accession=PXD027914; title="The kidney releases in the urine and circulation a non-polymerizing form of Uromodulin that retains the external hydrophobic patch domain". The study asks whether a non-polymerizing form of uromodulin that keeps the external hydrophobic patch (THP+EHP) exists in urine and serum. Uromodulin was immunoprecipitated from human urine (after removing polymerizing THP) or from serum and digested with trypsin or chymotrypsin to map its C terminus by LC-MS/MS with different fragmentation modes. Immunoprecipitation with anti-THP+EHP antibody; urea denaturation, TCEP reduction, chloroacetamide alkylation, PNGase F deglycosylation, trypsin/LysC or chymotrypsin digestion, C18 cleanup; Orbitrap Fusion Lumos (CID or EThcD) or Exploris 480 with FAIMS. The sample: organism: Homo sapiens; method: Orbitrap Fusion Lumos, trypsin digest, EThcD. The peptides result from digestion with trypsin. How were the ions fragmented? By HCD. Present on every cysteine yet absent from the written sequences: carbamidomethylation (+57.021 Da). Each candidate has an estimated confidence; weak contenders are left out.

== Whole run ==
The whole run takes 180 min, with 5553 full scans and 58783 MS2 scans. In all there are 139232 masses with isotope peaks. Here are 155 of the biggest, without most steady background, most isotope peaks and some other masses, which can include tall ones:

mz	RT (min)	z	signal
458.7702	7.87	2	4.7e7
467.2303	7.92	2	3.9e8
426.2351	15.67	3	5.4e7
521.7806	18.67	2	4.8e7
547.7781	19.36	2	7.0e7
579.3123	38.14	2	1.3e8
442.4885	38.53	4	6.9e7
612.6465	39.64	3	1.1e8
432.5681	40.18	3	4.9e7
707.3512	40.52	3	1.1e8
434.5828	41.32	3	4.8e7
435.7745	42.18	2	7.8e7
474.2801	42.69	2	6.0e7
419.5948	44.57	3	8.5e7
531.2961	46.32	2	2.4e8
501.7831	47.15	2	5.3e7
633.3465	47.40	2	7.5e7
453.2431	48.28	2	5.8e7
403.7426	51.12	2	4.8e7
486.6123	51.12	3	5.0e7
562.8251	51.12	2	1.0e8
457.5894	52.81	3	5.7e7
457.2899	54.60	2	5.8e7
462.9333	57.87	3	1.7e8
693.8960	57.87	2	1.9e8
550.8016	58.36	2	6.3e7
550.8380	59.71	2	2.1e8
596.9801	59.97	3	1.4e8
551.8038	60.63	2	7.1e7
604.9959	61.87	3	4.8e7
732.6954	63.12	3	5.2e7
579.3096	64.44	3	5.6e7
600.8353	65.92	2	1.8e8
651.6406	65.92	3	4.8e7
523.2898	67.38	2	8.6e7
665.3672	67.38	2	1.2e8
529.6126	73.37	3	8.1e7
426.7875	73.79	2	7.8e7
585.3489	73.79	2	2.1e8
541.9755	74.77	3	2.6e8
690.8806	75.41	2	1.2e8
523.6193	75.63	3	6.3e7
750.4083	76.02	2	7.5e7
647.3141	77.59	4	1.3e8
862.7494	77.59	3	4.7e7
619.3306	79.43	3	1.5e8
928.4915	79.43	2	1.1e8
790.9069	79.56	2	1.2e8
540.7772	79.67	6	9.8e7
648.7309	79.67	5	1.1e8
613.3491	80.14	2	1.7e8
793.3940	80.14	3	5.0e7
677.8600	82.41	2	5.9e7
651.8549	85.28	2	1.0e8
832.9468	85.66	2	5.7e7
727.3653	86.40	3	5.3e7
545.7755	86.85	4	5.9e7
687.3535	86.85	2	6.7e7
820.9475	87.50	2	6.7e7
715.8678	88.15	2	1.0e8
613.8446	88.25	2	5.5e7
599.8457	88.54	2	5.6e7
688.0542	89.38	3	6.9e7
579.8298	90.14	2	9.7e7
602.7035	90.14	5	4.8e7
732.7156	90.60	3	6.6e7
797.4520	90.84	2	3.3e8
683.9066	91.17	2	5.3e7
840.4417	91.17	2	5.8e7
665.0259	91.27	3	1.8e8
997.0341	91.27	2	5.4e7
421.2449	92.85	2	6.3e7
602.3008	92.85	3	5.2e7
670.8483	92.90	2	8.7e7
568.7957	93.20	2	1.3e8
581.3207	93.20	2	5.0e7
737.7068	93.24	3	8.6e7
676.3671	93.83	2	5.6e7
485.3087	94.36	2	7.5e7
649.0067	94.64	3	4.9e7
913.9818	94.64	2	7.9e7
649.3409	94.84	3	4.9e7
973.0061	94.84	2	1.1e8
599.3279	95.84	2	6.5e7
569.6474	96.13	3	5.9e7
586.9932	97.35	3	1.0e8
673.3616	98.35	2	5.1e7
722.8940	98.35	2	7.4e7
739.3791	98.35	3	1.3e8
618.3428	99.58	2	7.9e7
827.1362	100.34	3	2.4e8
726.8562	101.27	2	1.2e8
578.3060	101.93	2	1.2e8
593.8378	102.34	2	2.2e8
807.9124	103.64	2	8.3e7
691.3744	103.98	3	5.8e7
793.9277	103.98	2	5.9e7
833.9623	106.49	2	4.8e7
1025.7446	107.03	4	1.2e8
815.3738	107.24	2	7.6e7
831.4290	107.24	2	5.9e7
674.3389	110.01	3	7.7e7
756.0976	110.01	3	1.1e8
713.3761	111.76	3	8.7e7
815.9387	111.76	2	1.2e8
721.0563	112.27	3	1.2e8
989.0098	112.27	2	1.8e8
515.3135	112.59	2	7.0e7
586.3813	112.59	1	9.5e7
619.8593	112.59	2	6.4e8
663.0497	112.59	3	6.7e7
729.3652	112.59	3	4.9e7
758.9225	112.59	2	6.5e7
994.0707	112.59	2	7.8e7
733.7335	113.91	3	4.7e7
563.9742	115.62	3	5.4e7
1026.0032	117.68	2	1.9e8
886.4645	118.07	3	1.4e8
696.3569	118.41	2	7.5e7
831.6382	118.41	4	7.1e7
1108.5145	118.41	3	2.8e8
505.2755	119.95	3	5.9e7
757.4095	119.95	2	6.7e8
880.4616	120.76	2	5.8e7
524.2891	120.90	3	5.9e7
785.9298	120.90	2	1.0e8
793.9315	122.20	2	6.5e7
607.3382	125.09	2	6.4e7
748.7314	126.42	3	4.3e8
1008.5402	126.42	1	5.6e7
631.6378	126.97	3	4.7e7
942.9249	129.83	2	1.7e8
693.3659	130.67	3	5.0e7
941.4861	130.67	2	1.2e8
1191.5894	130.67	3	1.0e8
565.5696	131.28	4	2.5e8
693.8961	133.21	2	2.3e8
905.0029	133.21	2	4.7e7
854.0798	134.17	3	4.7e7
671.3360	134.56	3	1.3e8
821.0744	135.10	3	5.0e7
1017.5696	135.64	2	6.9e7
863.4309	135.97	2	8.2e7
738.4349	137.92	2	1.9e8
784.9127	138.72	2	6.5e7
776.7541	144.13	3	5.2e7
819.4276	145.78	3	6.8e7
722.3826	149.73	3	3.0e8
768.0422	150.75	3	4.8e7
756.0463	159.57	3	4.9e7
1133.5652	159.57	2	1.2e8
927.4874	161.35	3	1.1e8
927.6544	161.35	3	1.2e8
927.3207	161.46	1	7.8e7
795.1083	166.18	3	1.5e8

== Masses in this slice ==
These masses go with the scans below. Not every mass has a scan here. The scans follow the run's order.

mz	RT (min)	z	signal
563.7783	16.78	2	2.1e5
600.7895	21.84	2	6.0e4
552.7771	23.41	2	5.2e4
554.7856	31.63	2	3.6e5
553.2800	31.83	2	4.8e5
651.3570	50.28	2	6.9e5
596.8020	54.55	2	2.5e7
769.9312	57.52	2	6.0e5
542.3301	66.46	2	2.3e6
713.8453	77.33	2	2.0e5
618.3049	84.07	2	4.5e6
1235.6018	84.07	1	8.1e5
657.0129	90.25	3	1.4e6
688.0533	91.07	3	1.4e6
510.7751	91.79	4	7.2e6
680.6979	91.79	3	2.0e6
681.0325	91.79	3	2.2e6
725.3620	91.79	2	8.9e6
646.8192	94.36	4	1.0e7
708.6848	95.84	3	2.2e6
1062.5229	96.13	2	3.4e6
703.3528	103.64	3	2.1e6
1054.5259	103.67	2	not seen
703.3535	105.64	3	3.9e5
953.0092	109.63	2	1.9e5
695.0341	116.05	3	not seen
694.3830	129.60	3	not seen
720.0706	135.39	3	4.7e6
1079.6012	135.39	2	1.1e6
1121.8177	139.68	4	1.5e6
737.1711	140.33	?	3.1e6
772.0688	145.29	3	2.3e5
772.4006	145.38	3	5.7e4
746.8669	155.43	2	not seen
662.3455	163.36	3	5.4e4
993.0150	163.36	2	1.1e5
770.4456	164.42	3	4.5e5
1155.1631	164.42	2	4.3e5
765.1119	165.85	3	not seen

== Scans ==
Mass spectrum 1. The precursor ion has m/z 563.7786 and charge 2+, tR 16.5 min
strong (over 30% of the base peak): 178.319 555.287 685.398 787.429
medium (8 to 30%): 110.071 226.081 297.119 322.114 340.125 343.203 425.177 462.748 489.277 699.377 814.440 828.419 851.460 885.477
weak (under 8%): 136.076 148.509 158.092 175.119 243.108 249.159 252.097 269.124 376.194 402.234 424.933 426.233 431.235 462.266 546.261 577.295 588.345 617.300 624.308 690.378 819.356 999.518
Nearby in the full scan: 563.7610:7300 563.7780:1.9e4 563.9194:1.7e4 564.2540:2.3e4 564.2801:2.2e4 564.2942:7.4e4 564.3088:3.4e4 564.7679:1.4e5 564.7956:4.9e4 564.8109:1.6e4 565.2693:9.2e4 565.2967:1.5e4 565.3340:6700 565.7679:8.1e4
What each peak is: y1 = 175.12, y4 = 462.27, y5 = 577.30, y6 = 690.38, y7 = 787.43, y8++ = 462.75, b3 = 340.13, y1-NH3 = 158.09, b3-H2O = 322.11, immonium H = 110.07
Putative IDs: {"SDHPIDISSR": "50%", "SDHPIDLSSR": "50%"}
Leucine and isoleucine cannot be told apart here.
Probable second peptide in the scan: QNAEPVINSR (2+, m/z 564.29): b2 = 243.11, y3 = 376.19, y4 = 489.28, y5 = 588.35, y6 = 685.40, y7 = 814.44, y8 = 885.48, y9 = 999.52

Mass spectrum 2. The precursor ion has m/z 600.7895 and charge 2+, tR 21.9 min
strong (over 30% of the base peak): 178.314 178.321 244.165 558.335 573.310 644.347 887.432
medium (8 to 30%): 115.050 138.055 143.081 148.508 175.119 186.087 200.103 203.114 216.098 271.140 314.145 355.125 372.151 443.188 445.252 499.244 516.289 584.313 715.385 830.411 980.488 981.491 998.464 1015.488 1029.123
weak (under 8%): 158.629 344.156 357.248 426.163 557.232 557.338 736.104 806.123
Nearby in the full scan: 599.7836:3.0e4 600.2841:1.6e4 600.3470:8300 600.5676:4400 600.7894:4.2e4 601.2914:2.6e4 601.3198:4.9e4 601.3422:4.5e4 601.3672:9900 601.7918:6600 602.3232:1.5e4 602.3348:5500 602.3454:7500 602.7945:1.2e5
What each peak is: y1 = 175.12, y4 = 445.25, y5 = 516.29, y6 = 573.31, y7 = 644.35, y8 = 715.39, y9 = 830.41, y10 = 887.43, y11 = 1015.49, b1 = 115.05, b2 = 186.09, b3 = 314.15, b6 = 557.23, y11-NH3 = 998.46, y11-H2O++ = 499.24, internal AA = 143.08, internal AQ = 200.10, internal AAQ = 271.14, internal AQGD = 372.15
Putative IDs: {"[Carbamyl]-AAQGDAAGAAQAR": "85%"}

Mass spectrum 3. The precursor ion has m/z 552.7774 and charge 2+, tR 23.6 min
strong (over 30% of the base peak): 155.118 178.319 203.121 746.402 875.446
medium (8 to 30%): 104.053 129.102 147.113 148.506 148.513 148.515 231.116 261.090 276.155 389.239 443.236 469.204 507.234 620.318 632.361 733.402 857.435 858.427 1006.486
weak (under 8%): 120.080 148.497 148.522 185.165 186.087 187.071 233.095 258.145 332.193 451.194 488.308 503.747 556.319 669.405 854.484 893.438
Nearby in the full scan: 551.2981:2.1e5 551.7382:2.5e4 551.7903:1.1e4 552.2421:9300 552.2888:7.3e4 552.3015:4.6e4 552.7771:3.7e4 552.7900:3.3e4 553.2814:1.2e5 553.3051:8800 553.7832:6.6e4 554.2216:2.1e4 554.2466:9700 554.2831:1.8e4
What each peak is: y4 = 507.23, y5 = 620.32, y6 = 733.40, b2 = 187.07, y4-CH4SO = 443.24, y5-CH4SO = 556.32, y6-CH4SO = 669.41, y8-CH4SO = 854.48, immonium M = 104.05
Putative IDs: {"GEGQLLGQM[Oxidation]R": "85%"}
Probable second peptide in the scan: VMENGSVIEK (2+, m/z 553.28): y1 = 147.11, b2 = 231.12, y2 = 276.16, y3 = 389.24, y4 = 488.31, y6 = 632.36, y7 = 746.40, y8 = 875.45, y9 = 1006.49

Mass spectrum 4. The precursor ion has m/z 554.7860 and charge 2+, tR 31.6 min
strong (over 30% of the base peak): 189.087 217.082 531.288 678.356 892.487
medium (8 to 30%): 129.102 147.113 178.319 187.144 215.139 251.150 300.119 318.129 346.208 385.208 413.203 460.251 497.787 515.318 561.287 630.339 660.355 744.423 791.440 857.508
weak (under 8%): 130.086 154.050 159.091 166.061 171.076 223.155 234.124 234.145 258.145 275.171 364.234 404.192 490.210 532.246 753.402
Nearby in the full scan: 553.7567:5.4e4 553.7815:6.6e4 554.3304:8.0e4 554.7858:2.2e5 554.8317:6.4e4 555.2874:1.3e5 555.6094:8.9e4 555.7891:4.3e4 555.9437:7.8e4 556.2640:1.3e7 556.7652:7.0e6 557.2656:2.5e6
What each peak is: y1 = 147.11, y2 = 275.17, y3 = 346.21, y4 = 460.25, y5 = 531.29, y6 = 678.36, y7 = 791.44, y8 = 892.49, b2 = 217.08, b3 = 318.13, y1-H2O = 129.10, y1-NH3 = 130.09, y2-NH3 = 258.15, b3-H2O = 300.12, b4-H2O = 413.20, a2 = 189.09, internal TL-CO = 187.14, internal TL = 215.14, internal FANA = 404.19
Putative IDs: {"SETLFANAQK": "99%"}

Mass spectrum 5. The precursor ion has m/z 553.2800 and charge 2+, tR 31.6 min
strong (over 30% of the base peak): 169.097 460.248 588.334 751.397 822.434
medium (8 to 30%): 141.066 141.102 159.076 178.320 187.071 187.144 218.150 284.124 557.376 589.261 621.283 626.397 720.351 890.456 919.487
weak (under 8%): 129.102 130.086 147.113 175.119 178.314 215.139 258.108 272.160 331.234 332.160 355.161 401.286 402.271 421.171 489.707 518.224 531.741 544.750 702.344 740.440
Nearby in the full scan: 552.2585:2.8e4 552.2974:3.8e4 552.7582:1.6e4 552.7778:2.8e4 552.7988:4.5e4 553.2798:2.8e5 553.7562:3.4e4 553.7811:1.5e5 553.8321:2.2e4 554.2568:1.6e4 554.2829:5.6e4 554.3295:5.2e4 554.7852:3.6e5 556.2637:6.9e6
What each peak is: y1 = 147.11, y2 = 218.15, y3 = 331.23, y4 = 402.27, y6 = 588.33, y7 = 751.40, y8 = 822.43, y9 = 919.49, y9++ = 460.25, b2 = 187.07, b3 = 284.12, b4 = 355.16, b5 = 518.22, y1-H2O = 129.10, y1-NH3 = 130.09, a2 = 159.08, internal PA-CO = 141.10, internal PA = 169.10, internal GEA = 258.11, internal PAY = 332.16, internal AYGE = 421.17, internal PAYGEA = 589.26
Putative IDs: {"ADPAYGEAIAK": "99%"}

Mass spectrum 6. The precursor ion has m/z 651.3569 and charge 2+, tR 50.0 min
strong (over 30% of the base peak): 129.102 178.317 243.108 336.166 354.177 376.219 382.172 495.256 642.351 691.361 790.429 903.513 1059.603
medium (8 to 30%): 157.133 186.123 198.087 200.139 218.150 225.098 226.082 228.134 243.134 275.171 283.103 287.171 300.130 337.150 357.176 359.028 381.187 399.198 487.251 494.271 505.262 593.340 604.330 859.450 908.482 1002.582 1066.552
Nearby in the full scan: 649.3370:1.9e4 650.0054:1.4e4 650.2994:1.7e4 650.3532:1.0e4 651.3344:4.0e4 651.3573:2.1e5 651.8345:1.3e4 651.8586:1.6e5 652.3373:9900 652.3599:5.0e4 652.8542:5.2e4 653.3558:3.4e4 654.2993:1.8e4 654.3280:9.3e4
What each peak is: y2 = 218.15, y3 = 275.17, y4 = 376.22, y5 = 505.26, y6 = 604.33, y7 = 691.36, y8 = 790.43, y9 = 903.51, y10 = 1002.58, y11 = 1059.60, b2 = 243.11, b3 = 300.13, b4 = 399.20, y2-H2O = 200.14, y5-H2O = 487.25, b2-H2O = 225.10, b2-NH3 = 226.08, b3-NH3 = 283.10, b4-H2O = 381.19, b4-NH3 = 382.17, b5-H2O = 494.27, b5-NH3 = 495.26, b6-H2O = 593.34, b9-H2O = 908.48, b11-H2O = 1066.55, precursor-H2O++ = 642.35, internal GK = 186.12, internal TGK = 287.17
Putative IDs: {"QNGVLVSVETGKA": "99%"}

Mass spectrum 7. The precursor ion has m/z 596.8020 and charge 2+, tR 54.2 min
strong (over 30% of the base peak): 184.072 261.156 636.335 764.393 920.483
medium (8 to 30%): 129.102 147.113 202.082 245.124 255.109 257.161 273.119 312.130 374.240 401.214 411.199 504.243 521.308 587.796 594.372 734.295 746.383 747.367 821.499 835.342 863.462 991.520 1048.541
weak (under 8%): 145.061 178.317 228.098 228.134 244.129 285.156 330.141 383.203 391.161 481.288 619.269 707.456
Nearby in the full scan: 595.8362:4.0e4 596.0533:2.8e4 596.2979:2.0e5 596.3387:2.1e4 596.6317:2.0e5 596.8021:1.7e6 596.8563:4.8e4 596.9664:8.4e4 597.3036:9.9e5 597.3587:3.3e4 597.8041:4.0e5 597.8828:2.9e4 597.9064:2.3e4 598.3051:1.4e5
What each peak is: y1 = 147.11, y2 = 261.16, y3 = 374.24, y4 = 521.31, y5 = 636.34, y6 = 764.39, y7 = 863.46, y8 = 920.48, y9 = 991.52, y10 = 1048.54, b2 = 145.06, b3 = 202.08, b4 = 273.12, b5 = 330.14, y1-H2O = 129.10, y2-NH3 = 244.13, y6-H2O = 746.38, y6-NH3 = 747.37, b3-H2O = 184.07, b4-H2O = 255.11, b5-H2O = 312.13, b6-H2O = 411.20, a4 = 245.12, precursor-H2O++ = 587.80, internal VQ = 228.13, internal GVQ = 285.16, internal QDF = 391.16, internal QDFL = 504.24
Putative IDs: {"GSGAGVQDFLNK": "99%"}

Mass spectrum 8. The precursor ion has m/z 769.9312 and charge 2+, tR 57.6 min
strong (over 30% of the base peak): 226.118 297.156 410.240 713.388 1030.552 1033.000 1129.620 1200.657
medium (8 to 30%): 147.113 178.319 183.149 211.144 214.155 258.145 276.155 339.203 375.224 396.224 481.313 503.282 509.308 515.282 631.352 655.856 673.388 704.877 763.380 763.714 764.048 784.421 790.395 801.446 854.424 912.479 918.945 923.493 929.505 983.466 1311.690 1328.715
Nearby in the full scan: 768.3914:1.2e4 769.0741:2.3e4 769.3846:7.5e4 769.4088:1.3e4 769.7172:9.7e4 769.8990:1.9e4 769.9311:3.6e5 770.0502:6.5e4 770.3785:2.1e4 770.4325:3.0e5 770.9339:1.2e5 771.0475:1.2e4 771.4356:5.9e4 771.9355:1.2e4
What each peak is: y1 = 147.11, y2 = 276.16, y3 = 375.22, y4 = 503.28, y6 = 673.39, y7 = 801.45, y8 = 929.51, y9 = 1030.55, y10 = 1129.62, y11 = 1200.66, y12 = 1328.72, y13++ = 713.39, b2 = 211.14, b3 = 339.20, b4 = 410.24, b5 = 509.31, b9 = 923.49, y2-H2O = 258.15, y7-NH3 = 784.42, y8-NH3 = 912.48, y12-NH3 = 1311.69, y12-H2O++ = 655.86, y13-NH3++ = 704.88, a2 = 183.15, a5 = 481.31, internal PQ = 226.12, internal PQA = 297.16, internal PQAV = 396.22
Putative IDs: {"LPQAVTQQGLQVEK": "99%"}

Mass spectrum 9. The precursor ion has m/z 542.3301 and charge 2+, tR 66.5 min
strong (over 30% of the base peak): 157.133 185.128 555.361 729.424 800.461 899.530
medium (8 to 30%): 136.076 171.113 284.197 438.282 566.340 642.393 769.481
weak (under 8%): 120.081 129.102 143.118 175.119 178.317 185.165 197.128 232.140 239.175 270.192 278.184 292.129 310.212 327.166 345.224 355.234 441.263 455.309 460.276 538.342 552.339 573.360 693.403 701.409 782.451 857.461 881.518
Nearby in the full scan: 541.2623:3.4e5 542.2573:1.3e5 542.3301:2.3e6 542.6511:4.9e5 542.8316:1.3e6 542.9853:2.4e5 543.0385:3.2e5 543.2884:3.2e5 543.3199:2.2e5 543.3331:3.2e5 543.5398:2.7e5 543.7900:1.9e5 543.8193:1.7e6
What each peak is: y1 = 175.12, y2 = 232.14, y3 = 345.22, y5 = 555.36, y5++ = 278.18, y6 = 642.39, y7 = 729.42, y8 = 800.46, y9 = 899.53, b2 = 185.13, b3 = 284.20, b4 = 355.23, y8-H2O = 782.45, y9-H2O = 881.52, y9-H2O++ = 441.26, a2 = 157.13, internal VA-CO = 143.12, internal VA = 171.11
Putative IDs: {"ALVASSPLLGR": "99%"}

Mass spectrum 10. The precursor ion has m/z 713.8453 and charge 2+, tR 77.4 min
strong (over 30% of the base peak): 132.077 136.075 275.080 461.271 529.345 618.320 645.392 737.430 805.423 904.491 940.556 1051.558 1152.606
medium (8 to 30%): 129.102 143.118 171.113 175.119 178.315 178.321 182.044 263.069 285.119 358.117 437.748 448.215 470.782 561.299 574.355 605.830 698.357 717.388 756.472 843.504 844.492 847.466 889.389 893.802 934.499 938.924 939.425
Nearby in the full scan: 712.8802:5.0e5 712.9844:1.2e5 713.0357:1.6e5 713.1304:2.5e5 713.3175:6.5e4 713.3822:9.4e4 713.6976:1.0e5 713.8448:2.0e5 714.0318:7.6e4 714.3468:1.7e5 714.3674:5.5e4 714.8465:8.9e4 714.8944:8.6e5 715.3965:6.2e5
What each peak is: y5 = 461.27, y6 = 574.36, y7 = 645.39, y8 = 805.42, y9 = 904.49, y10 = 1051.56, y11 = 1152.61, b2 = 275.08, y1-H2O = 129.10, b3-H2O = 358.12, internal IG-CO = 143.12, internal IG = 171.11
Putative IDs: {"NCTFVCAIGGSLK": "99%"}
Probable second peptide in the scan: LLDECVQDCNGDVGLASDR (3+, m/z 712.65): y1 = 175.12, y4 = 448.22, y5 = 561.30, y6 = 618.32, y7 = 717.39

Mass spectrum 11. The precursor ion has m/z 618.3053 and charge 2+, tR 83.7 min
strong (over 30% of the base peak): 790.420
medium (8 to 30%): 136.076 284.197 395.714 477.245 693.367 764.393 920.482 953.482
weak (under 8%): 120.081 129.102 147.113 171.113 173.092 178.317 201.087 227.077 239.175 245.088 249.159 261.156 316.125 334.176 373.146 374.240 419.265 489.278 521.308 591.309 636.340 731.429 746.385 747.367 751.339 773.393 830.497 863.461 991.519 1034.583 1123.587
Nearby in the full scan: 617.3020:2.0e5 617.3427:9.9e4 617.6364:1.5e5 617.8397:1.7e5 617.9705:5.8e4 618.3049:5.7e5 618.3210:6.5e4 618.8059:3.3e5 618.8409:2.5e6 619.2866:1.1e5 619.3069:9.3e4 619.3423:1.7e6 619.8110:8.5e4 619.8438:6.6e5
Relative to scan 7, the neutral mass is about 43.01 Da heavier. Recurring here: that scan's y2, y3, y4, y5, y6, y7, y8 and y9. Shifted by that mass: that scan's b3 to 245.09, b4 to 316.13, b5 to 373.15.
What each peak is: y1 = 147.11, y2 = 261.16, y3 = 374.24, y4 = 521.31, y5 = 636.34, y6 = 764.39, y7 = 863.46, y8 = 920.48, y9 = 991.52, b3 = 245.09, b4 = 316.13, b5 = 373.15, y1-H2O = 129.10, y6-H2O = 746.39, y6-NH3 = 747.37, b3-H2O = 227.08, immonium F = 120.08
Putative IDs: {"[Carbamyl]-GSGAGVQDFLNK": "85%"}

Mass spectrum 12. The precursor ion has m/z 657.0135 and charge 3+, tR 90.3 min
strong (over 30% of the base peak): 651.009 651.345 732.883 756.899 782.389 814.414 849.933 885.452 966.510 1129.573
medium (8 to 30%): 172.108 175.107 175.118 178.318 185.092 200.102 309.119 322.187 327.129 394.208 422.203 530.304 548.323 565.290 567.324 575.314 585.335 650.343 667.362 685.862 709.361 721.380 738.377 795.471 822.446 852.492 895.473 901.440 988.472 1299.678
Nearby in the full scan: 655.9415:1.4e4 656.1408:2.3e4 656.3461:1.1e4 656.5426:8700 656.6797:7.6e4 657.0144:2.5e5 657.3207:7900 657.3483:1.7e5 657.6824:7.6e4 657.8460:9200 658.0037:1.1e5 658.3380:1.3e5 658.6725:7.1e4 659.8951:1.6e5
What each peak is: y1 = 175.12, y4 = 530.30, y5 = 667.36, y6 = 782.39, y7 = 895.47, y8 = 966.51, y9 = 1129.57, y9++ = 565.29, y11 = 1299.68, y11++ = 650.34, y12++ = 685.86, y13++ = 721.38, y14++ = 756.90, b2 = 200.10, b4-NH3 = 327.13, b9-H2O = 709.36, b10-H2O = 822.45, a2 = 172.11, precursor-H2O+++ = 651.01, precursor-H2O+++ isotope = 651.35
Putative IDs: {"QAGSLAAAGLYALDHQVQR": "99%"}

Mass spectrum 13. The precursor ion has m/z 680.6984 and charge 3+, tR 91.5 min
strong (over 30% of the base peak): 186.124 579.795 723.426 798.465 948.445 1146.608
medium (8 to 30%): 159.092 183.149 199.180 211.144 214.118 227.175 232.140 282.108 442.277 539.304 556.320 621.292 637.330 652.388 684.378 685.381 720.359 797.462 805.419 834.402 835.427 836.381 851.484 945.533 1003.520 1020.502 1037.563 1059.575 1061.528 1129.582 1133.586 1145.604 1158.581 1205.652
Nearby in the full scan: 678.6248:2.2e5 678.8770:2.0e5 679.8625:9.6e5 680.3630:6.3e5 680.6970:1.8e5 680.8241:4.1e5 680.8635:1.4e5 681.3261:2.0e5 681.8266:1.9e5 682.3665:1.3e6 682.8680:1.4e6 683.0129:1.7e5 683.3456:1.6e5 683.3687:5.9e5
What each peak is: y4 = 539.30, y5 = 652.39, y6 = 723.43, y7 = 851.48, y8 = 1037.56, y10 = 1205.65, b8 = 835.43, b10 = 1003.52, immonium W = 159.09
Putative IDs: {"TPHDVTALPAWQALVQHR": "90%"}
Probable second peptide in the scan: NVSNFLQNPLGR (2+, m/z 679.86): b2 = 214.12, y2 = 232.14, y4 = 442.28, y5 = 556.32, y6 = 684.38, y7 = 797.46, y10 = 1145.60

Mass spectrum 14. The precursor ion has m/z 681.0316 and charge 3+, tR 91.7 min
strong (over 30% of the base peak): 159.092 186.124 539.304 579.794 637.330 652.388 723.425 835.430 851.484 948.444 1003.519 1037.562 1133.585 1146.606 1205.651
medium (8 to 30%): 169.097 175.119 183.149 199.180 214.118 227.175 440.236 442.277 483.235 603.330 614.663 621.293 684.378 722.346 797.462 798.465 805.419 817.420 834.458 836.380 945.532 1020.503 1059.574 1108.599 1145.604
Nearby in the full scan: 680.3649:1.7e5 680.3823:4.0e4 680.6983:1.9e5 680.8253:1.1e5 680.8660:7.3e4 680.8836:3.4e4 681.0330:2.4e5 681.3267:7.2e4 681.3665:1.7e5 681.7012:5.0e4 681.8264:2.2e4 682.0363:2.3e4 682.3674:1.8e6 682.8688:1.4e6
What each peak is: y1 = 175.12, y3 = 440.24, y4 = 539.30, y5 = 652.39, y6 = 723.43, y7 = 851.48, y8 = 1037.56, y9 = 1108.60, y10 = 1205.65, y10++ = 603.33, y16+++ = 614.66, b7 = 722.35, b8 = 835.43, b10 = 1003.52, y7-NH3 = 834.46, b8-H2O = 817.42, internal PA = 169.10, internal PAWQ = 483.24, immonium W = 159.09
Putative IDs: {"TPHDVTALPAWQALVQHR picked at isotope +1": "99%"}

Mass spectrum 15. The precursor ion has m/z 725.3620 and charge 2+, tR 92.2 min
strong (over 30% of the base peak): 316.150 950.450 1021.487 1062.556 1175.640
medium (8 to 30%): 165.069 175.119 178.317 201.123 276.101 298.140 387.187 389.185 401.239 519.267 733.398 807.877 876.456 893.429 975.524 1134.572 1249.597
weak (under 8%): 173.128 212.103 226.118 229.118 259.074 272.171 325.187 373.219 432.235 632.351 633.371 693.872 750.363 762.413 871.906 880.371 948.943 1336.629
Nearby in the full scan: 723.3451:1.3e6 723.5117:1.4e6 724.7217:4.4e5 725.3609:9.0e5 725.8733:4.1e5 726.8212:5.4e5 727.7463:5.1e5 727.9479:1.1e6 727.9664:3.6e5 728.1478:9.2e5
What each peak is: y1 = 175.12, y3 = 432.24, y4 = 519.27, y5 = 632.35, y6 = 733.40, y7 = 893.43, y8 = 950.45, y9 = 1021.49, y10 = 1134.57, y11 = 1249.60, y12 = 1336.63, b2 = 201.12, b3 = 316.15, b3-H2O = 298.14, a2 = 173.13, internal DL = 229.12, internal SDLA = 387.19
Putative IDs: {"LSDLAGCTLSAWR": "99%"}
Probable second peptide in the scan: M[Oxidation]QISVNEFLTPR (2+, m/z 725.87): y2 = 272.17, b2 = 276.10, y3 = 373.22, b3 = 389.19, y5 = 633.37, y6 = 762.41, y7 = 876.46, y8 = 975.52, y9 = 1062.56, y10 = 1175.64

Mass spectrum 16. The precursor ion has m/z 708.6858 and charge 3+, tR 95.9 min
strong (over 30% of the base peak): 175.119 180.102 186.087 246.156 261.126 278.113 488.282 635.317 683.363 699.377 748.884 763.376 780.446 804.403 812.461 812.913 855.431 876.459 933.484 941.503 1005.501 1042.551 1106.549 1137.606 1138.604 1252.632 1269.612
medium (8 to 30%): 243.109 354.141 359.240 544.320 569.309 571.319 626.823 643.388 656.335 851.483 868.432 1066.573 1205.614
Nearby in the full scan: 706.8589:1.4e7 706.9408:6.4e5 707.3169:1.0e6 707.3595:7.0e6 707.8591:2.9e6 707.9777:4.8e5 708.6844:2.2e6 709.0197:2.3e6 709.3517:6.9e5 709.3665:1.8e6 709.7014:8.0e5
What each peak is: y1 = 175.12, y2 = 246.16, y3 = 359.24, y4 = 488.28, y5 = 635.32, y6 = 763.38, y7 = 876.46, y8 = 1005.50, y9 = 1106.55, y10 = 1269.61, b2 = 186.09, b3 = 243.11, b7 = 656.34, b9 = 855.43, y5-CH4SO = 571.32, y6-CH4SO = 699.38, y7-CH4SO = 812.46, y8-CH4SO = 941.50, y9-CH4SO = 1042.55, y10-CH4SO = 1205.61, y15-H2O++ = 868.43, b4-NH3 = 354.14
Putative IDs: {"ANGQITAAQYTELQM[Oxidation]ELAR": "99%"}
Probable second peptide in the scan: LM[Oxidation]LQQMIDASQAHVNGVVR (3+, m/z 709.37): b2 = 261.13, y5 = 544.32, y6 = 643.39, y7 = 780.45, y8 = 851.48, y10 = 1066.57, y11 = 1137.61, y12 = 1252.63

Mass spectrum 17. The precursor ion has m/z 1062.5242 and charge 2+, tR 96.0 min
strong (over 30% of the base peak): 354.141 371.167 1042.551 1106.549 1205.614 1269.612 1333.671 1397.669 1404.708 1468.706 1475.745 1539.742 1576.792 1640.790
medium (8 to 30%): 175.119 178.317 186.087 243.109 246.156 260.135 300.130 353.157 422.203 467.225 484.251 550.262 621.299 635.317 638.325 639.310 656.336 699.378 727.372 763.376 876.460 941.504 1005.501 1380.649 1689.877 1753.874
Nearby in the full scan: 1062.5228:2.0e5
The same neutral mass as scan 16, in a different charge state and at about the same time. The peaks in common include scan 16's y1, y2, y5, y6, y7, y8, y9 and y10.
What each peak is: y1 = 175.12, y2 = 246.16, y5 = 635.32, y6 = 763.38, y7 = 876.46, y8 = 1005.50, y9 = 1106.55, y10 = 1269.61, y11 = 1397.67, y12 = 1468.71, y13 = 1539.74, y14 = 1640.79, y15 = 1753.87, b2 = 186.09, b3 = 243.11, b4 = 371.17, b5 = 484.25, b7 = 656.34, b8 = 727.37, y8-CH4SO = 941.50, y9-CH4SO = 1042.55, y10-CH4SO = 1205.61, y11-CH4SO = 1333.67, y11-NH3 = 1380.65, y12-CH4SO = 1404.71, y13-CH4SO = 1475.75, y14-CH4SO = 1576.79, y15-CH4SO = 1689.88, b4-H2O = 353.16, b4-NH3 = 354.14, b5-NH3 = 467.23, b7-H2O = 638.33, b7-NH3 = 639.31, a8 = 699.38, internal NGQ = 300.13
Putative IDs: {"ANGQITAAQYTELQM[Oxidation]ELAR": "99%"}

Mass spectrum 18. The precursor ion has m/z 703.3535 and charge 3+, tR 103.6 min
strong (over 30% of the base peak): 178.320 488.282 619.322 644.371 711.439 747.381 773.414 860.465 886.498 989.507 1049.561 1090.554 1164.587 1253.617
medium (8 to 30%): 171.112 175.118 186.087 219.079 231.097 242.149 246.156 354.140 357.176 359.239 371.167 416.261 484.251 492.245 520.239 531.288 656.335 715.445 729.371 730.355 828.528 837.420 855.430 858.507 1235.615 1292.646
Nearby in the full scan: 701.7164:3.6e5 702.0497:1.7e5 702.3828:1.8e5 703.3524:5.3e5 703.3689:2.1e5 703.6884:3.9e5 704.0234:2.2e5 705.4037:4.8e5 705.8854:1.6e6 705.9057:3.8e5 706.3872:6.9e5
Compared with scan 17, this peptide measures about 16.00 Da lighter. Recurring here: scan 17's b2, b4, b5, b7, y1 and y2. Moved by the same mass: that scan's y5 to 619.32, y6 to 747.38, y7 to 860.47, y8 to 989.51, y9 to 1090.55.
What each peak is: y1 = 175.12, y2 = 246.16, y3 = 359.24, y4 = 488.28, y5 = 619.32, y6 = 747.38, y7 = 860.47, y8 = 989.51, y9 = 1090.55, y10 = 1253.62, b2 = 186.09, b4 = 371.17, b5 = 484.25, b7 = 656.34, b9 = 855.43, y6-H2O = 729.37, y6-NH3 = 730.36, y10-H2O = 1235.62, b4-NH3 = 354.14, b9-H2O = 837.42, internal TE = 231.10, internal QI = 242.15
Putative IDs: {"ANGQITAAQYTELQMELAR": "99%"}

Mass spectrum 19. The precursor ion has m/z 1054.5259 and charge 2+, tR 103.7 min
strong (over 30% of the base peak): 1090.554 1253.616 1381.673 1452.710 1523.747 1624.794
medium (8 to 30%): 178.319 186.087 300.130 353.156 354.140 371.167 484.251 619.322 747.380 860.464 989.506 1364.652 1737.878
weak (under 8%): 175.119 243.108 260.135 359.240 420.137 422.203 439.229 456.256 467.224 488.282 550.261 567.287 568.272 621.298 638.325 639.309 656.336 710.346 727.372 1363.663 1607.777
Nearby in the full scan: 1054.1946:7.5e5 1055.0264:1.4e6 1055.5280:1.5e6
Same neutral mass as scan 18, at another charge and at about the same time. Recurring here: that scan's y3, y4, y5, y6, y7, y8, y9 and y10.
What each peak is: y1 = 175.12, y3 = 359.24, y4 = 488.28, y5 = 619.32, y6 = 747.38, y7 = 860.46, y8 = 989.51, y9 = 1090.55, y10 = 1253.62, y11 = 1381.67, y12 = 1452.71, y13 = 1523.75, y14 = 1624.79, y15 = 1737.88, b2 = 186.09, b3 = 243.11, b4 = 371.17, b5 = 484.25, b7 = 656.34, b8 = 727.37, y11-H2O = 1363.66, y11-NH3 = 1364.65, y14-NH3 = 1607.78, b4-H2O = 353.16, b4-NH3 = 354.14, b5-NH3 = 467.22, b6-H2O = 567.29, b6-NH3 = 568.27, b7-H2O = 638.33, b7-NH3 = 639.31, b8-NH3 = 710.35, a5 = 456.26, internal NGQ = 300.13
Putative IDs: {"ANGQITAAQYTELQMELAR": "98%"}

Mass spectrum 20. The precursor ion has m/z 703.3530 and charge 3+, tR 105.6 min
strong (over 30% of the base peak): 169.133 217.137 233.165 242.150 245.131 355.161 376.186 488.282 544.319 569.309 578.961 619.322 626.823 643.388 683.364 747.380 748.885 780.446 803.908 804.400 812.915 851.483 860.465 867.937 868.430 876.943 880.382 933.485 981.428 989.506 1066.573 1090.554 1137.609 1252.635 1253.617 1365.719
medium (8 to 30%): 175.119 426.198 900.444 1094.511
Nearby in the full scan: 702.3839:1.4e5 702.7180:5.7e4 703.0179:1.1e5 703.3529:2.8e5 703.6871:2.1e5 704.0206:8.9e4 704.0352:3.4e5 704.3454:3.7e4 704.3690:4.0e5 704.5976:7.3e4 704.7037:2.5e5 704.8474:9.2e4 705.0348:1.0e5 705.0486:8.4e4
Same neutral mass as scan 19, at another charge, but 2 min later. Shared peaks include that scan's y1, y4, y5, y6, y7, y8, y9 and y10.
What each peak is: y1 = 175.12, y4 = 488.28, y5 = 619.32, y6 = 747.38, y7 = 860.47, y8 = 989.51, y9 = 1090.55, y10 = 1253.62
Putative IDs: {"ANGQITAAQYTELQMELAR": "99%"}
Probable second peptide in the scan: LMLQQMIDASQAHVNGVVR (3+, m/z 704.04): b2 = 245.13, y5 = 544.32, y6 = 643.39, y7 = 780.45, y8 = 851.48, y10 = 1066.57, y11 = 1137.61, y12 = 1252.64, y13 = 1365.72

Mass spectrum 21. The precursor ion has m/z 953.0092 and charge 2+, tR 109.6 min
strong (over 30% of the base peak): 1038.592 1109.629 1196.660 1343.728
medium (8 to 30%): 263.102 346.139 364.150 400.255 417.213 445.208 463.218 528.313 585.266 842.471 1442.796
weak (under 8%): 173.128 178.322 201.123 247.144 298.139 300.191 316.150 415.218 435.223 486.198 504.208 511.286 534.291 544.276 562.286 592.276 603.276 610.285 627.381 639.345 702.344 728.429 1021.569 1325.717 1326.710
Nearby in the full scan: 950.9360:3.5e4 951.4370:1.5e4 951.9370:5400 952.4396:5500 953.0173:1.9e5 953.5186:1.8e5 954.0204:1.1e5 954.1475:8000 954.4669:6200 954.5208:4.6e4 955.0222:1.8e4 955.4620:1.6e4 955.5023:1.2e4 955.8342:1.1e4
What each peak is: y4 = 400.26, y5 = 528.31, y6 = 627.38, y7 = 728.43, y8 = 842.47, y10 = 1038.59, y11 = 1109.63, y12 = 1196.66, y13 = 1343.73, y14 = 1442.80, b2 = 263.10, b3 = 364.15, b4 = 463.22, b5 = 562.29, y5-NH3 = 511.29, y10-NH3 = 1021.57, y13-H2O = 1325.72, y13-NH3 = 1326.71, b3-H2O = 346.14, b4-H2O = 445.21, b5-H2O = 544.28, a4 = 435.22, a5 = 534.29, internal TV-CO = 173.13, internal TV = 201.12, internal VF = 247.14, internal DTV-H2O = 298.14, internal TVV = 300.19, internal DTV = 316.15, internal DTVV = 415.22, internal PVNTVQ = 639.35
Putative IDs: {"FDTVVFSAPVNTVQGPVK": "99%"}

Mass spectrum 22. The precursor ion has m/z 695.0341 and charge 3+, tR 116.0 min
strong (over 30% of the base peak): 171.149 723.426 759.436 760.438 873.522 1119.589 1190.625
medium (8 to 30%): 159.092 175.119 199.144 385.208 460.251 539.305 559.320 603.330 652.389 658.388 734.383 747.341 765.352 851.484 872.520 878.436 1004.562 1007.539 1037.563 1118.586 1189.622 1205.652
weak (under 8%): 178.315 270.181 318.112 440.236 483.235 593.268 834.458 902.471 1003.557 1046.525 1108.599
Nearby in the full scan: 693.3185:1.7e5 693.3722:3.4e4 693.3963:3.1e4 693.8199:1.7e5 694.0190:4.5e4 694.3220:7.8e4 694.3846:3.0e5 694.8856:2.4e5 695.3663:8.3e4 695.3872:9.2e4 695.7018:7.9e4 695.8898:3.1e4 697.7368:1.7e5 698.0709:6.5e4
Relative to scan 13, this peptide measures about 43.01 Da heavier. Shared peaks include scan 13's y4, y5, y6, y7, y8 and y10. Moved by the same mass: scan 13's b8 to 878.44, b10 to 1046.53.
What each peak is: y1 = 175.12, y3 = 440.24, y4 = 539.31, y5 = 652.39, y6 = 723.43, y7 = 851.48, y8 = 1037.56, y9 = 1108.60, y10 = 1205.65, y10++ = 603.33, b5 = 593.27, b7 = 765.35, b8 = 878.44, b10 = 1046.53, y7-NH3 = 834.46, b7-H2O = 747.34, internal PAWQ = 483.24, immonium W = 159.09
Putative IDs: {"[Carbamyl]-TPHDVTALPAWQALVQHR": "65%"}

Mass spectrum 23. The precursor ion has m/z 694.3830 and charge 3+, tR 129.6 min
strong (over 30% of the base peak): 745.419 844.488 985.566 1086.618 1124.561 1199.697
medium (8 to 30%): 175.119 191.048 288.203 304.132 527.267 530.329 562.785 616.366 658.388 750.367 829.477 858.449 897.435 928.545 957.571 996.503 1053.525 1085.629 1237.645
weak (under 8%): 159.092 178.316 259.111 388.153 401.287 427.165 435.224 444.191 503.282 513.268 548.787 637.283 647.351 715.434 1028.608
What each peak is: y1 = 175.12, y2 = 288.20, y3 = 401.29, y4 = 530.33, y5 = 658.39, y6 = 745.42, y7 = 844.49, y8 = 957.57, y9 = 1028.61, y10 = 1085.63, b5 = 637.28, b8 = 996.50, b9 = 1053.53, b9++ = 527.27, b10 = 1124.56, b10++ = 562.79, b11 = 1237.65, immonium W = 159.09
Putative IDs: {"AWQHNVFIGALVSQELIR": "99%"}

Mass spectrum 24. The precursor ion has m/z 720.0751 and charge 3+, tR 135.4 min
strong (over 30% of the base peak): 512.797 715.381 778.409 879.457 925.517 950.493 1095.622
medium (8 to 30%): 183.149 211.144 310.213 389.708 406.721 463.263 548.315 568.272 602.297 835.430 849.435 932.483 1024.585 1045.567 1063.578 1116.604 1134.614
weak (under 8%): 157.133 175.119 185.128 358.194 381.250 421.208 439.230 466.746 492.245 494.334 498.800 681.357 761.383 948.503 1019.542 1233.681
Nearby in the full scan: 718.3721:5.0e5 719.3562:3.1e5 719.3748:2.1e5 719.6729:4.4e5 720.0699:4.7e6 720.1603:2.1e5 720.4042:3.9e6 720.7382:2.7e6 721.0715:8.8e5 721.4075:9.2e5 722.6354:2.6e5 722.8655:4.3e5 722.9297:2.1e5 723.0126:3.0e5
What each peak is: y1 = 175.12, y3 = 439.23, y4 = 568.27, y5 = 681.36, y6 = 778.41, y6++ = 389.71, y7 = 879.46, y8 = 950.49, y9 = 1063.58, y10 = 1134.61, y11 = 1233.68, b5 = 602.30, b6 = 715.38, b6++ = 358.19, b7++ = 406.72, b8 = 925.52, b8++ = 463.26, b9 = 1024.59, b9++ = 512.80, b10 = 1095.62, b10++ = 548.32, y6-NH3 = 761.38, y8-H2O = 932.48, y8-H2O++ = 466.75, y9-H2O = 1045.57, y10-H2O = 1116.60, internal AI-CO = 157.13, internal LP-CO = 183.15, internal AI = 185.13, internal LP = 211.14, internal VLP = 310.21, internal PLVA = 381.25, internal PLVAI = 494.33
Putative IDs: {"KCDVVLPLVAIATPIEYTR": "90%"}

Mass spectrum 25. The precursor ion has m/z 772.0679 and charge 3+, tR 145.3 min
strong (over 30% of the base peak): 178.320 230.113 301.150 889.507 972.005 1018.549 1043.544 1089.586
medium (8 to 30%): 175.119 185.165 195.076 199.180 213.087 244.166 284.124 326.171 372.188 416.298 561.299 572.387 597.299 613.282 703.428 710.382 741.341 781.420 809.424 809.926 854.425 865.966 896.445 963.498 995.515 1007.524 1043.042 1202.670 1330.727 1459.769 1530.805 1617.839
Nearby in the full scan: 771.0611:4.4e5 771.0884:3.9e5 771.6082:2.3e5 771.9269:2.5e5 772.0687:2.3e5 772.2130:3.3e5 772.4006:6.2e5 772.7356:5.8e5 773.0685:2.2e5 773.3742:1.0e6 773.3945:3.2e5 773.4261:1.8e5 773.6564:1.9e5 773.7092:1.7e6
What each peak is: y1 = 175.12, y3 = 416.30, y5 = 572.39, y6 = 703.43, y7 = 889.51, y8 = 1018.55, y9 = 1089.59, y10 = 1202.67, y11 = 1330.73, y12 = 1459.77, y13 = 1530.81, y14 = 1617.84, y14++ = 809.42, y15++ = 865.97, y17++ = 972.01, y18++ = 1007.52, y19++ = 1043.04, b2 = 230.11, b3 = 301.15, b4 = 372.19, y17-NH3++ = 963.50, b2-NH3 = 213.09, b3-NH3 = 284.12, internal PDI = 326.17, internal PDISAE = 613.28, y14++ isotope = 809.93, y19++ isotope = 1043.54
Putative IDs: {"TQAAPDISAEQLAEWMGVLKR": "99%"}

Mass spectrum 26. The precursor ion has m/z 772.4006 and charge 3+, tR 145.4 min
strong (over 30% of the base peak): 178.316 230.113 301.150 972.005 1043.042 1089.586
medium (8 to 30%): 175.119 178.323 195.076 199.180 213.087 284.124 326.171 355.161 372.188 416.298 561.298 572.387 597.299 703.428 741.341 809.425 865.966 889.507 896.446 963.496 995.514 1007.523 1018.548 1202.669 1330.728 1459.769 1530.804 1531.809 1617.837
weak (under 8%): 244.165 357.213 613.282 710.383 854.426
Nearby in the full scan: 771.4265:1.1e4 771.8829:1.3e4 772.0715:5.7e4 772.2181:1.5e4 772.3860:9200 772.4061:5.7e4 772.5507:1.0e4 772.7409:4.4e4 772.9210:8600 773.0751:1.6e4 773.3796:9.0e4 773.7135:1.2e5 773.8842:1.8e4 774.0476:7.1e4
What each peak is: y1 = 175.12, y3 = 416.30, y5 = 572.39, y6 = 703.43, y7 = 889.51, y8 = 1018.55, y9 = 1089.59, y10 = 1202.67, y11 = 1330.73, y12 = 1459.77, y13 = 1530.80, y14 = 1617.84, y14++ = 809.43, y15++ = 865.97, y17++ = 972.01, y18++ = 1007.52, y19++ = 1043.04, b2 = 230.11, b3 = 301.15, b4 = 372.19, y17-NH3++ = 963.50, b2-NH3 = 213.09, b3-NH3 = 284.12, b4-NH3 = 355.16, internal PDI = 326.17, internal PDISAE = 613.28, y13 isotope = 1531.81
Putative IDs: {"TQAAPDISAEQLAEWMGVLKR picked at isotope +1": "99%"}

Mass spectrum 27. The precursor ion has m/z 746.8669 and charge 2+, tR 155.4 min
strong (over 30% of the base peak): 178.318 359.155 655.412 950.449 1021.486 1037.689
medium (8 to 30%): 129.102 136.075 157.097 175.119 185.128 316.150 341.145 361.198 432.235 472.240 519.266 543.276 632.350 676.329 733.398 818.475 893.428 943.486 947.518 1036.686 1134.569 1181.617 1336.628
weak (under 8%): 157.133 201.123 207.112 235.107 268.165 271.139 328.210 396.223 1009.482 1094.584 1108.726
Relative to scan 15, this peptide measures about 43.01 Da heavier. Recurring here: scan 15's y4, y5, y6, y7, y8, y9, y10 and y12. Shifted by that mass: scan 15's b3 to 359.16.
What each peak is: y1 = 175.12, y2 = 361.20, y3 = 432.24, y4 = 519.27, y5 = 632.35, y6 = 733.40, y7 = 893.43, y8 = 950.45, y9 = 1021.49, y10 = 1134.57, y12 = 1336.63, b1 = 157.10, b3 = 359.16, b4 = 472.24, b5 = 543.28, b3-H2O = 341.15, a1 = 129.10, internal LA-CO = 157.13, internal LA = 185.13, internal LS = 201.12, internal SDL = 316.15
Putative IDs: {"[Carbamyl]-LSDLAGCTLSAWR": "90%"}

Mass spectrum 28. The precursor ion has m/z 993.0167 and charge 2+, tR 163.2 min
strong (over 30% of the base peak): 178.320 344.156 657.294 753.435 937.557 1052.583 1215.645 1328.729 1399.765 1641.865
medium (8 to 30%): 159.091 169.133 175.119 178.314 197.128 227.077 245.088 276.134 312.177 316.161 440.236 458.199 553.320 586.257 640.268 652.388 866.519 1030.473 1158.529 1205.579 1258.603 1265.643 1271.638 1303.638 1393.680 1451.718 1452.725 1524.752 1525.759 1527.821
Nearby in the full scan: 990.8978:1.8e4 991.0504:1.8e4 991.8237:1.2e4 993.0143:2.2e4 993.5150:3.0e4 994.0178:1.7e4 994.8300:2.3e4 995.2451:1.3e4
What each peak is: y1 = 175.12, y2 = 312.18, y3 = 440.24, y4 = 553.32, y5 = 652.39, y6 = 753.44, y7 = 866.52, y8 = 937.56, y9 = 1052.58, y10 = 1215.65, y11 = 1328.73, y12 = 1399.77, y13 = 1527.82, y14 = 1641.87, b2 = 245.09, b3 = 344.16, b4 = 458.20, b5 = 586.26, b6 = 657.29, b2-H2O = 227.08, b6-NH3 = 640.27, a3 = 316.16
Putative IDs: {"[Carbamyl]-SNVNQALYDALTVLQHR": "90%"}

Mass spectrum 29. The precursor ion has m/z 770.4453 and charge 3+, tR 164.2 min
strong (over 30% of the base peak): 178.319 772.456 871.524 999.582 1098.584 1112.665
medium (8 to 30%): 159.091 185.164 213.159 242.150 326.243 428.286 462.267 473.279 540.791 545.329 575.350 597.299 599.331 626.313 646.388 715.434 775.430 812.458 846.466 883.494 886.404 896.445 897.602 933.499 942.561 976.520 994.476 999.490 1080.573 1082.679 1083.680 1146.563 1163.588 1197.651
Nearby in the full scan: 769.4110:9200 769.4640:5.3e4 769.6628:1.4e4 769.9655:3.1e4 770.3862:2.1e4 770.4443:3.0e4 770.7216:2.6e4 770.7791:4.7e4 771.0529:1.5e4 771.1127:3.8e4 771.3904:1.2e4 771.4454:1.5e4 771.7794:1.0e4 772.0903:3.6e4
What each peak is: y5 = 545.33, y7 = 715.43, y8 = 772.46, y9 = 871.52, y10 = 942.56, y11 = 999.58, y12 = 1112.67, b2 = 213.16, b3 = 326.24, b4 = 473.28, b7 = 812.46, b8 = 883.49, b10 = 1098.58, b11 = 1197.65, b10-H2O = 1080.57, a2 = 185.16, internal IGA = 242.15, internal PLEASQ = 626.31
Putative IDs: {"VILM[Oxidation]PLEASQVIGAVGGIGEIVK": "99%"}
Probable second peptide in the scan: SHGQFISELFTESAEALSSLR (3+, m/z 770.39): y4 = 462.27, y5 = 575.35, y6 = 646.39, y7 = 775.43, y8 = 846.47, b8 = 886.40, y9 = 933.50, b9 = 999.49, b10 = 1146.56, y11 = 1163.59

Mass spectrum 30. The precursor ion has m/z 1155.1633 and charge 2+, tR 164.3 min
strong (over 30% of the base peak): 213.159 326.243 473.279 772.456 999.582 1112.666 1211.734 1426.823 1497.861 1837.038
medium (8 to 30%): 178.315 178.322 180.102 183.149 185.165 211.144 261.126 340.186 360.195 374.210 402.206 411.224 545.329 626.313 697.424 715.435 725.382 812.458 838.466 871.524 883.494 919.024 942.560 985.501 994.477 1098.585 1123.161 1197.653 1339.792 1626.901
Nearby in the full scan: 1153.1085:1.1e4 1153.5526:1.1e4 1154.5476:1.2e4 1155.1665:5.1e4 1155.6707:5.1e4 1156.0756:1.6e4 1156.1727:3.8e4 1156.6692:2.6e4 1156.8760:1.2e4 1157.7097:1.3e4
Same neutral mass as scan 29, at another charge and at about the same time. Recurring here: that scan's b11, y5, y7, y8, y9, y10, y11 and y12.
What each peak is: y5 = 545.33, y7 = 715.44, y8 = 772.46, y9 = 871.52, y10 = 942.56, y11 = 999.58, y12 = 1112.67, y13 = 1211.73, y14 = 1339.79, y15 = 1426.82, y16 = 1497.86, y17 = 1626.90, y19 = 1837.04, y19++ = 919.02, b2 = 213.16, b3 = 326.24, b4 = 473.28, b7 = 812.46, b8 = 883.49, b10 = 1098.59, b11 = 1197.65, y7-H2O = 697.42, a2 = 185.17, precursor-CH4SO++ = 1123.16, internal PL-CO = 183.15, internal PL = 211.14, internal LM[Oxidation] = 261.13, internal PLE = 340.19, internal ILM[Oxidation] = 374.21, internal PLEA = 411.22, internal PLEASQ = 626.31
Putative IDs: {"VILM[Oxidation]PLEASQVIGAVGGIGEIVK": "99%"}

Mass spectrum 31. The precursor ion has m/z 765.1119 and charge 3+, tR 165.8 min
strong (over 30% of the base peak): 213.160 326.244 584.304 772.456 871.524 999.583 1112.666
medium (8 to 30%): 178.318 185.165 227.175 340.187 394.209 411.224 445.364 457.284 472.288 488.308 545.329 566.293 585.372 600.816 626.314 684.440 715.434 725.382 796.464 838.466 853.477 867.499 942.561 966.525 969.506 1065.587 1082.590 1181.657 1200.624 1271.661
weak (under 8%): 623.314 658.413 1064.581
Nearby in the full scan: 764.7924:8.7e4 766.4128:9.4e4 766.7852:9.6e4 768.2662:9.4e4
Compared with scan 30, this peptide measures about 16.00 Da lighter. Shared peaks include that scan's b3, y5, y7, y8, y9, y10, y11 and y12. Moved by the same mass: scan 30's b4 to 457.28, b7 to 796.46, b8 to 867.50, b10 to 1082.59, b11 to 1181.66.
What each peak is: y4 = 488.31, y5 = 545.33, y6 = 658.41, y7 = 715.43, y8 = 772.46, y9 = 871.52, y10 = 942.56, y11 = 999.58, y12 = 1112.67, b2 = 213.16, b3 = 326.24, b4 = 457.28, b7 = 796.46, b8 = 867.50, b10 = 1082.59, b11 = 1181.66, b10-H2O = 1064.58, a2 = 185.17, internal IL = 227.18, internal PLE = 340.19, internal PLEA = 411.22, internal PLEASQ = 626.31, b10-H2O isotope = 1065.59
Putative IDs: {"VILMPLEASQVIGAVGGIGEIVK": "99%"}

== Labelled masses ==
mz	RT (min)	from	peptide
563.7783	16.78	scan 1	SDHPIDISSR (I or L uncertain)
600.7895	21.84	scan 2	[Carbamyl]-AAQGDAAGAAQAR
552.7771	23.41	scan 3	GEGQLLGQM[Oxidation]R
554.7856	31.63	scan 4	SETLFANAQK
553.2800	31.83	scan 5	ADPAYGEAIAK
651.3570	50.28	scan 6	QNGVLVSVETGKA
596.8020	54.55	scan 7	GSGAGVQDFLNK
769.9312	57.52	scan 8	LPQAVTQQGLQVEK
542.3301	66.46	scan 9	ALVASSPLLGR
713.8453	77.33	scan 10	NCTFVCAIGGSLK
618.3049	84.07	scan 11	[Carbamyl]-GSGAGVQDFLNK
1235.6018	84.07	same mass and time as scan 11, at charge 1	[Carbamyl]-GSGAGVQDFLNK
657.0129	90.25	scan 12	QAGSLAAAGLYALDHQVQR
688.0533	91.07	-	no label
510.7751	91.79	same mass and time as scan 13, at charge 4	TPHDVTALPAWQALVQHR
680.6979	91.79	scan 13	TPHDVTALPAWQALVQHR
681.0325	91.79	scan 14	TPHDVTALPAWQALVQHR picked at isotope +1
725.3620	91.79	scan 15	LSDLAGCTLSAWR
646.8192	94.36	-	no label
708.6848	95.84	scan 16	ANGQITAAQYTELQM[Oxidation]ELAR
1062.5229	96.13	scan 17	ANGQITAAQYTELQM[Oxidation]ELAR
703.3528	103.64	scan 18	ANGQITAAQYTELQMELAR
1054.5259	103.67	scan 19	ANGQITAAQYTELQMELAR
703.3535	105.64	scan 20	ANGQITAAQYTELQMELAR
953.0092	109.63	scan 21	FDTVVFSAPVNTVQGPVK
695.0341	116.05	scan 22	[Carbamyl]-TPHDVTALPAWQALVQHR (uncertain)
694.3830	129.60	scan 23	AWQHNVFIGALVSQELIR
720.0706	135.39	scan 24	KCDVVLPLVAIATPIEYTR
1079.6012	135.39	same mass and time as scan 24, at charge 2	KCDVVLPLVAIATPIEYTR
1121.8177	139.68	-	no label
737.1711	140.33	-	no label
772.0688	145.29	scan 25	TQAAPDISAEQLAEWMGVLKR
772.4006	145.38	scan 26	TQAAPDISAEQLAEWMGVLKR picked at isotope +1
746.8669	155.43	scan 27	[Carbamyl]-LSDLAGCTLSAWR
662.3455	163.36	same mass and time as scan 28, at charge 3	[Carbamyl]-SNVNQALYDALTVLQHR
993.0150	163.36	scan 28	[Carbamyl]-SNVNQALYDALTVLQHR
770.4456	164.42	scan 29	VILM[Oxidation]PLEASQVIGAVGGIGEIVK
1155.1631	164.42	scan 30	VILM[Oxidation]PLEASQVIGAVGGIGEIVK
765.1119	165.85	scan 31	VILMPLEASQVIGAVGGIGEIVK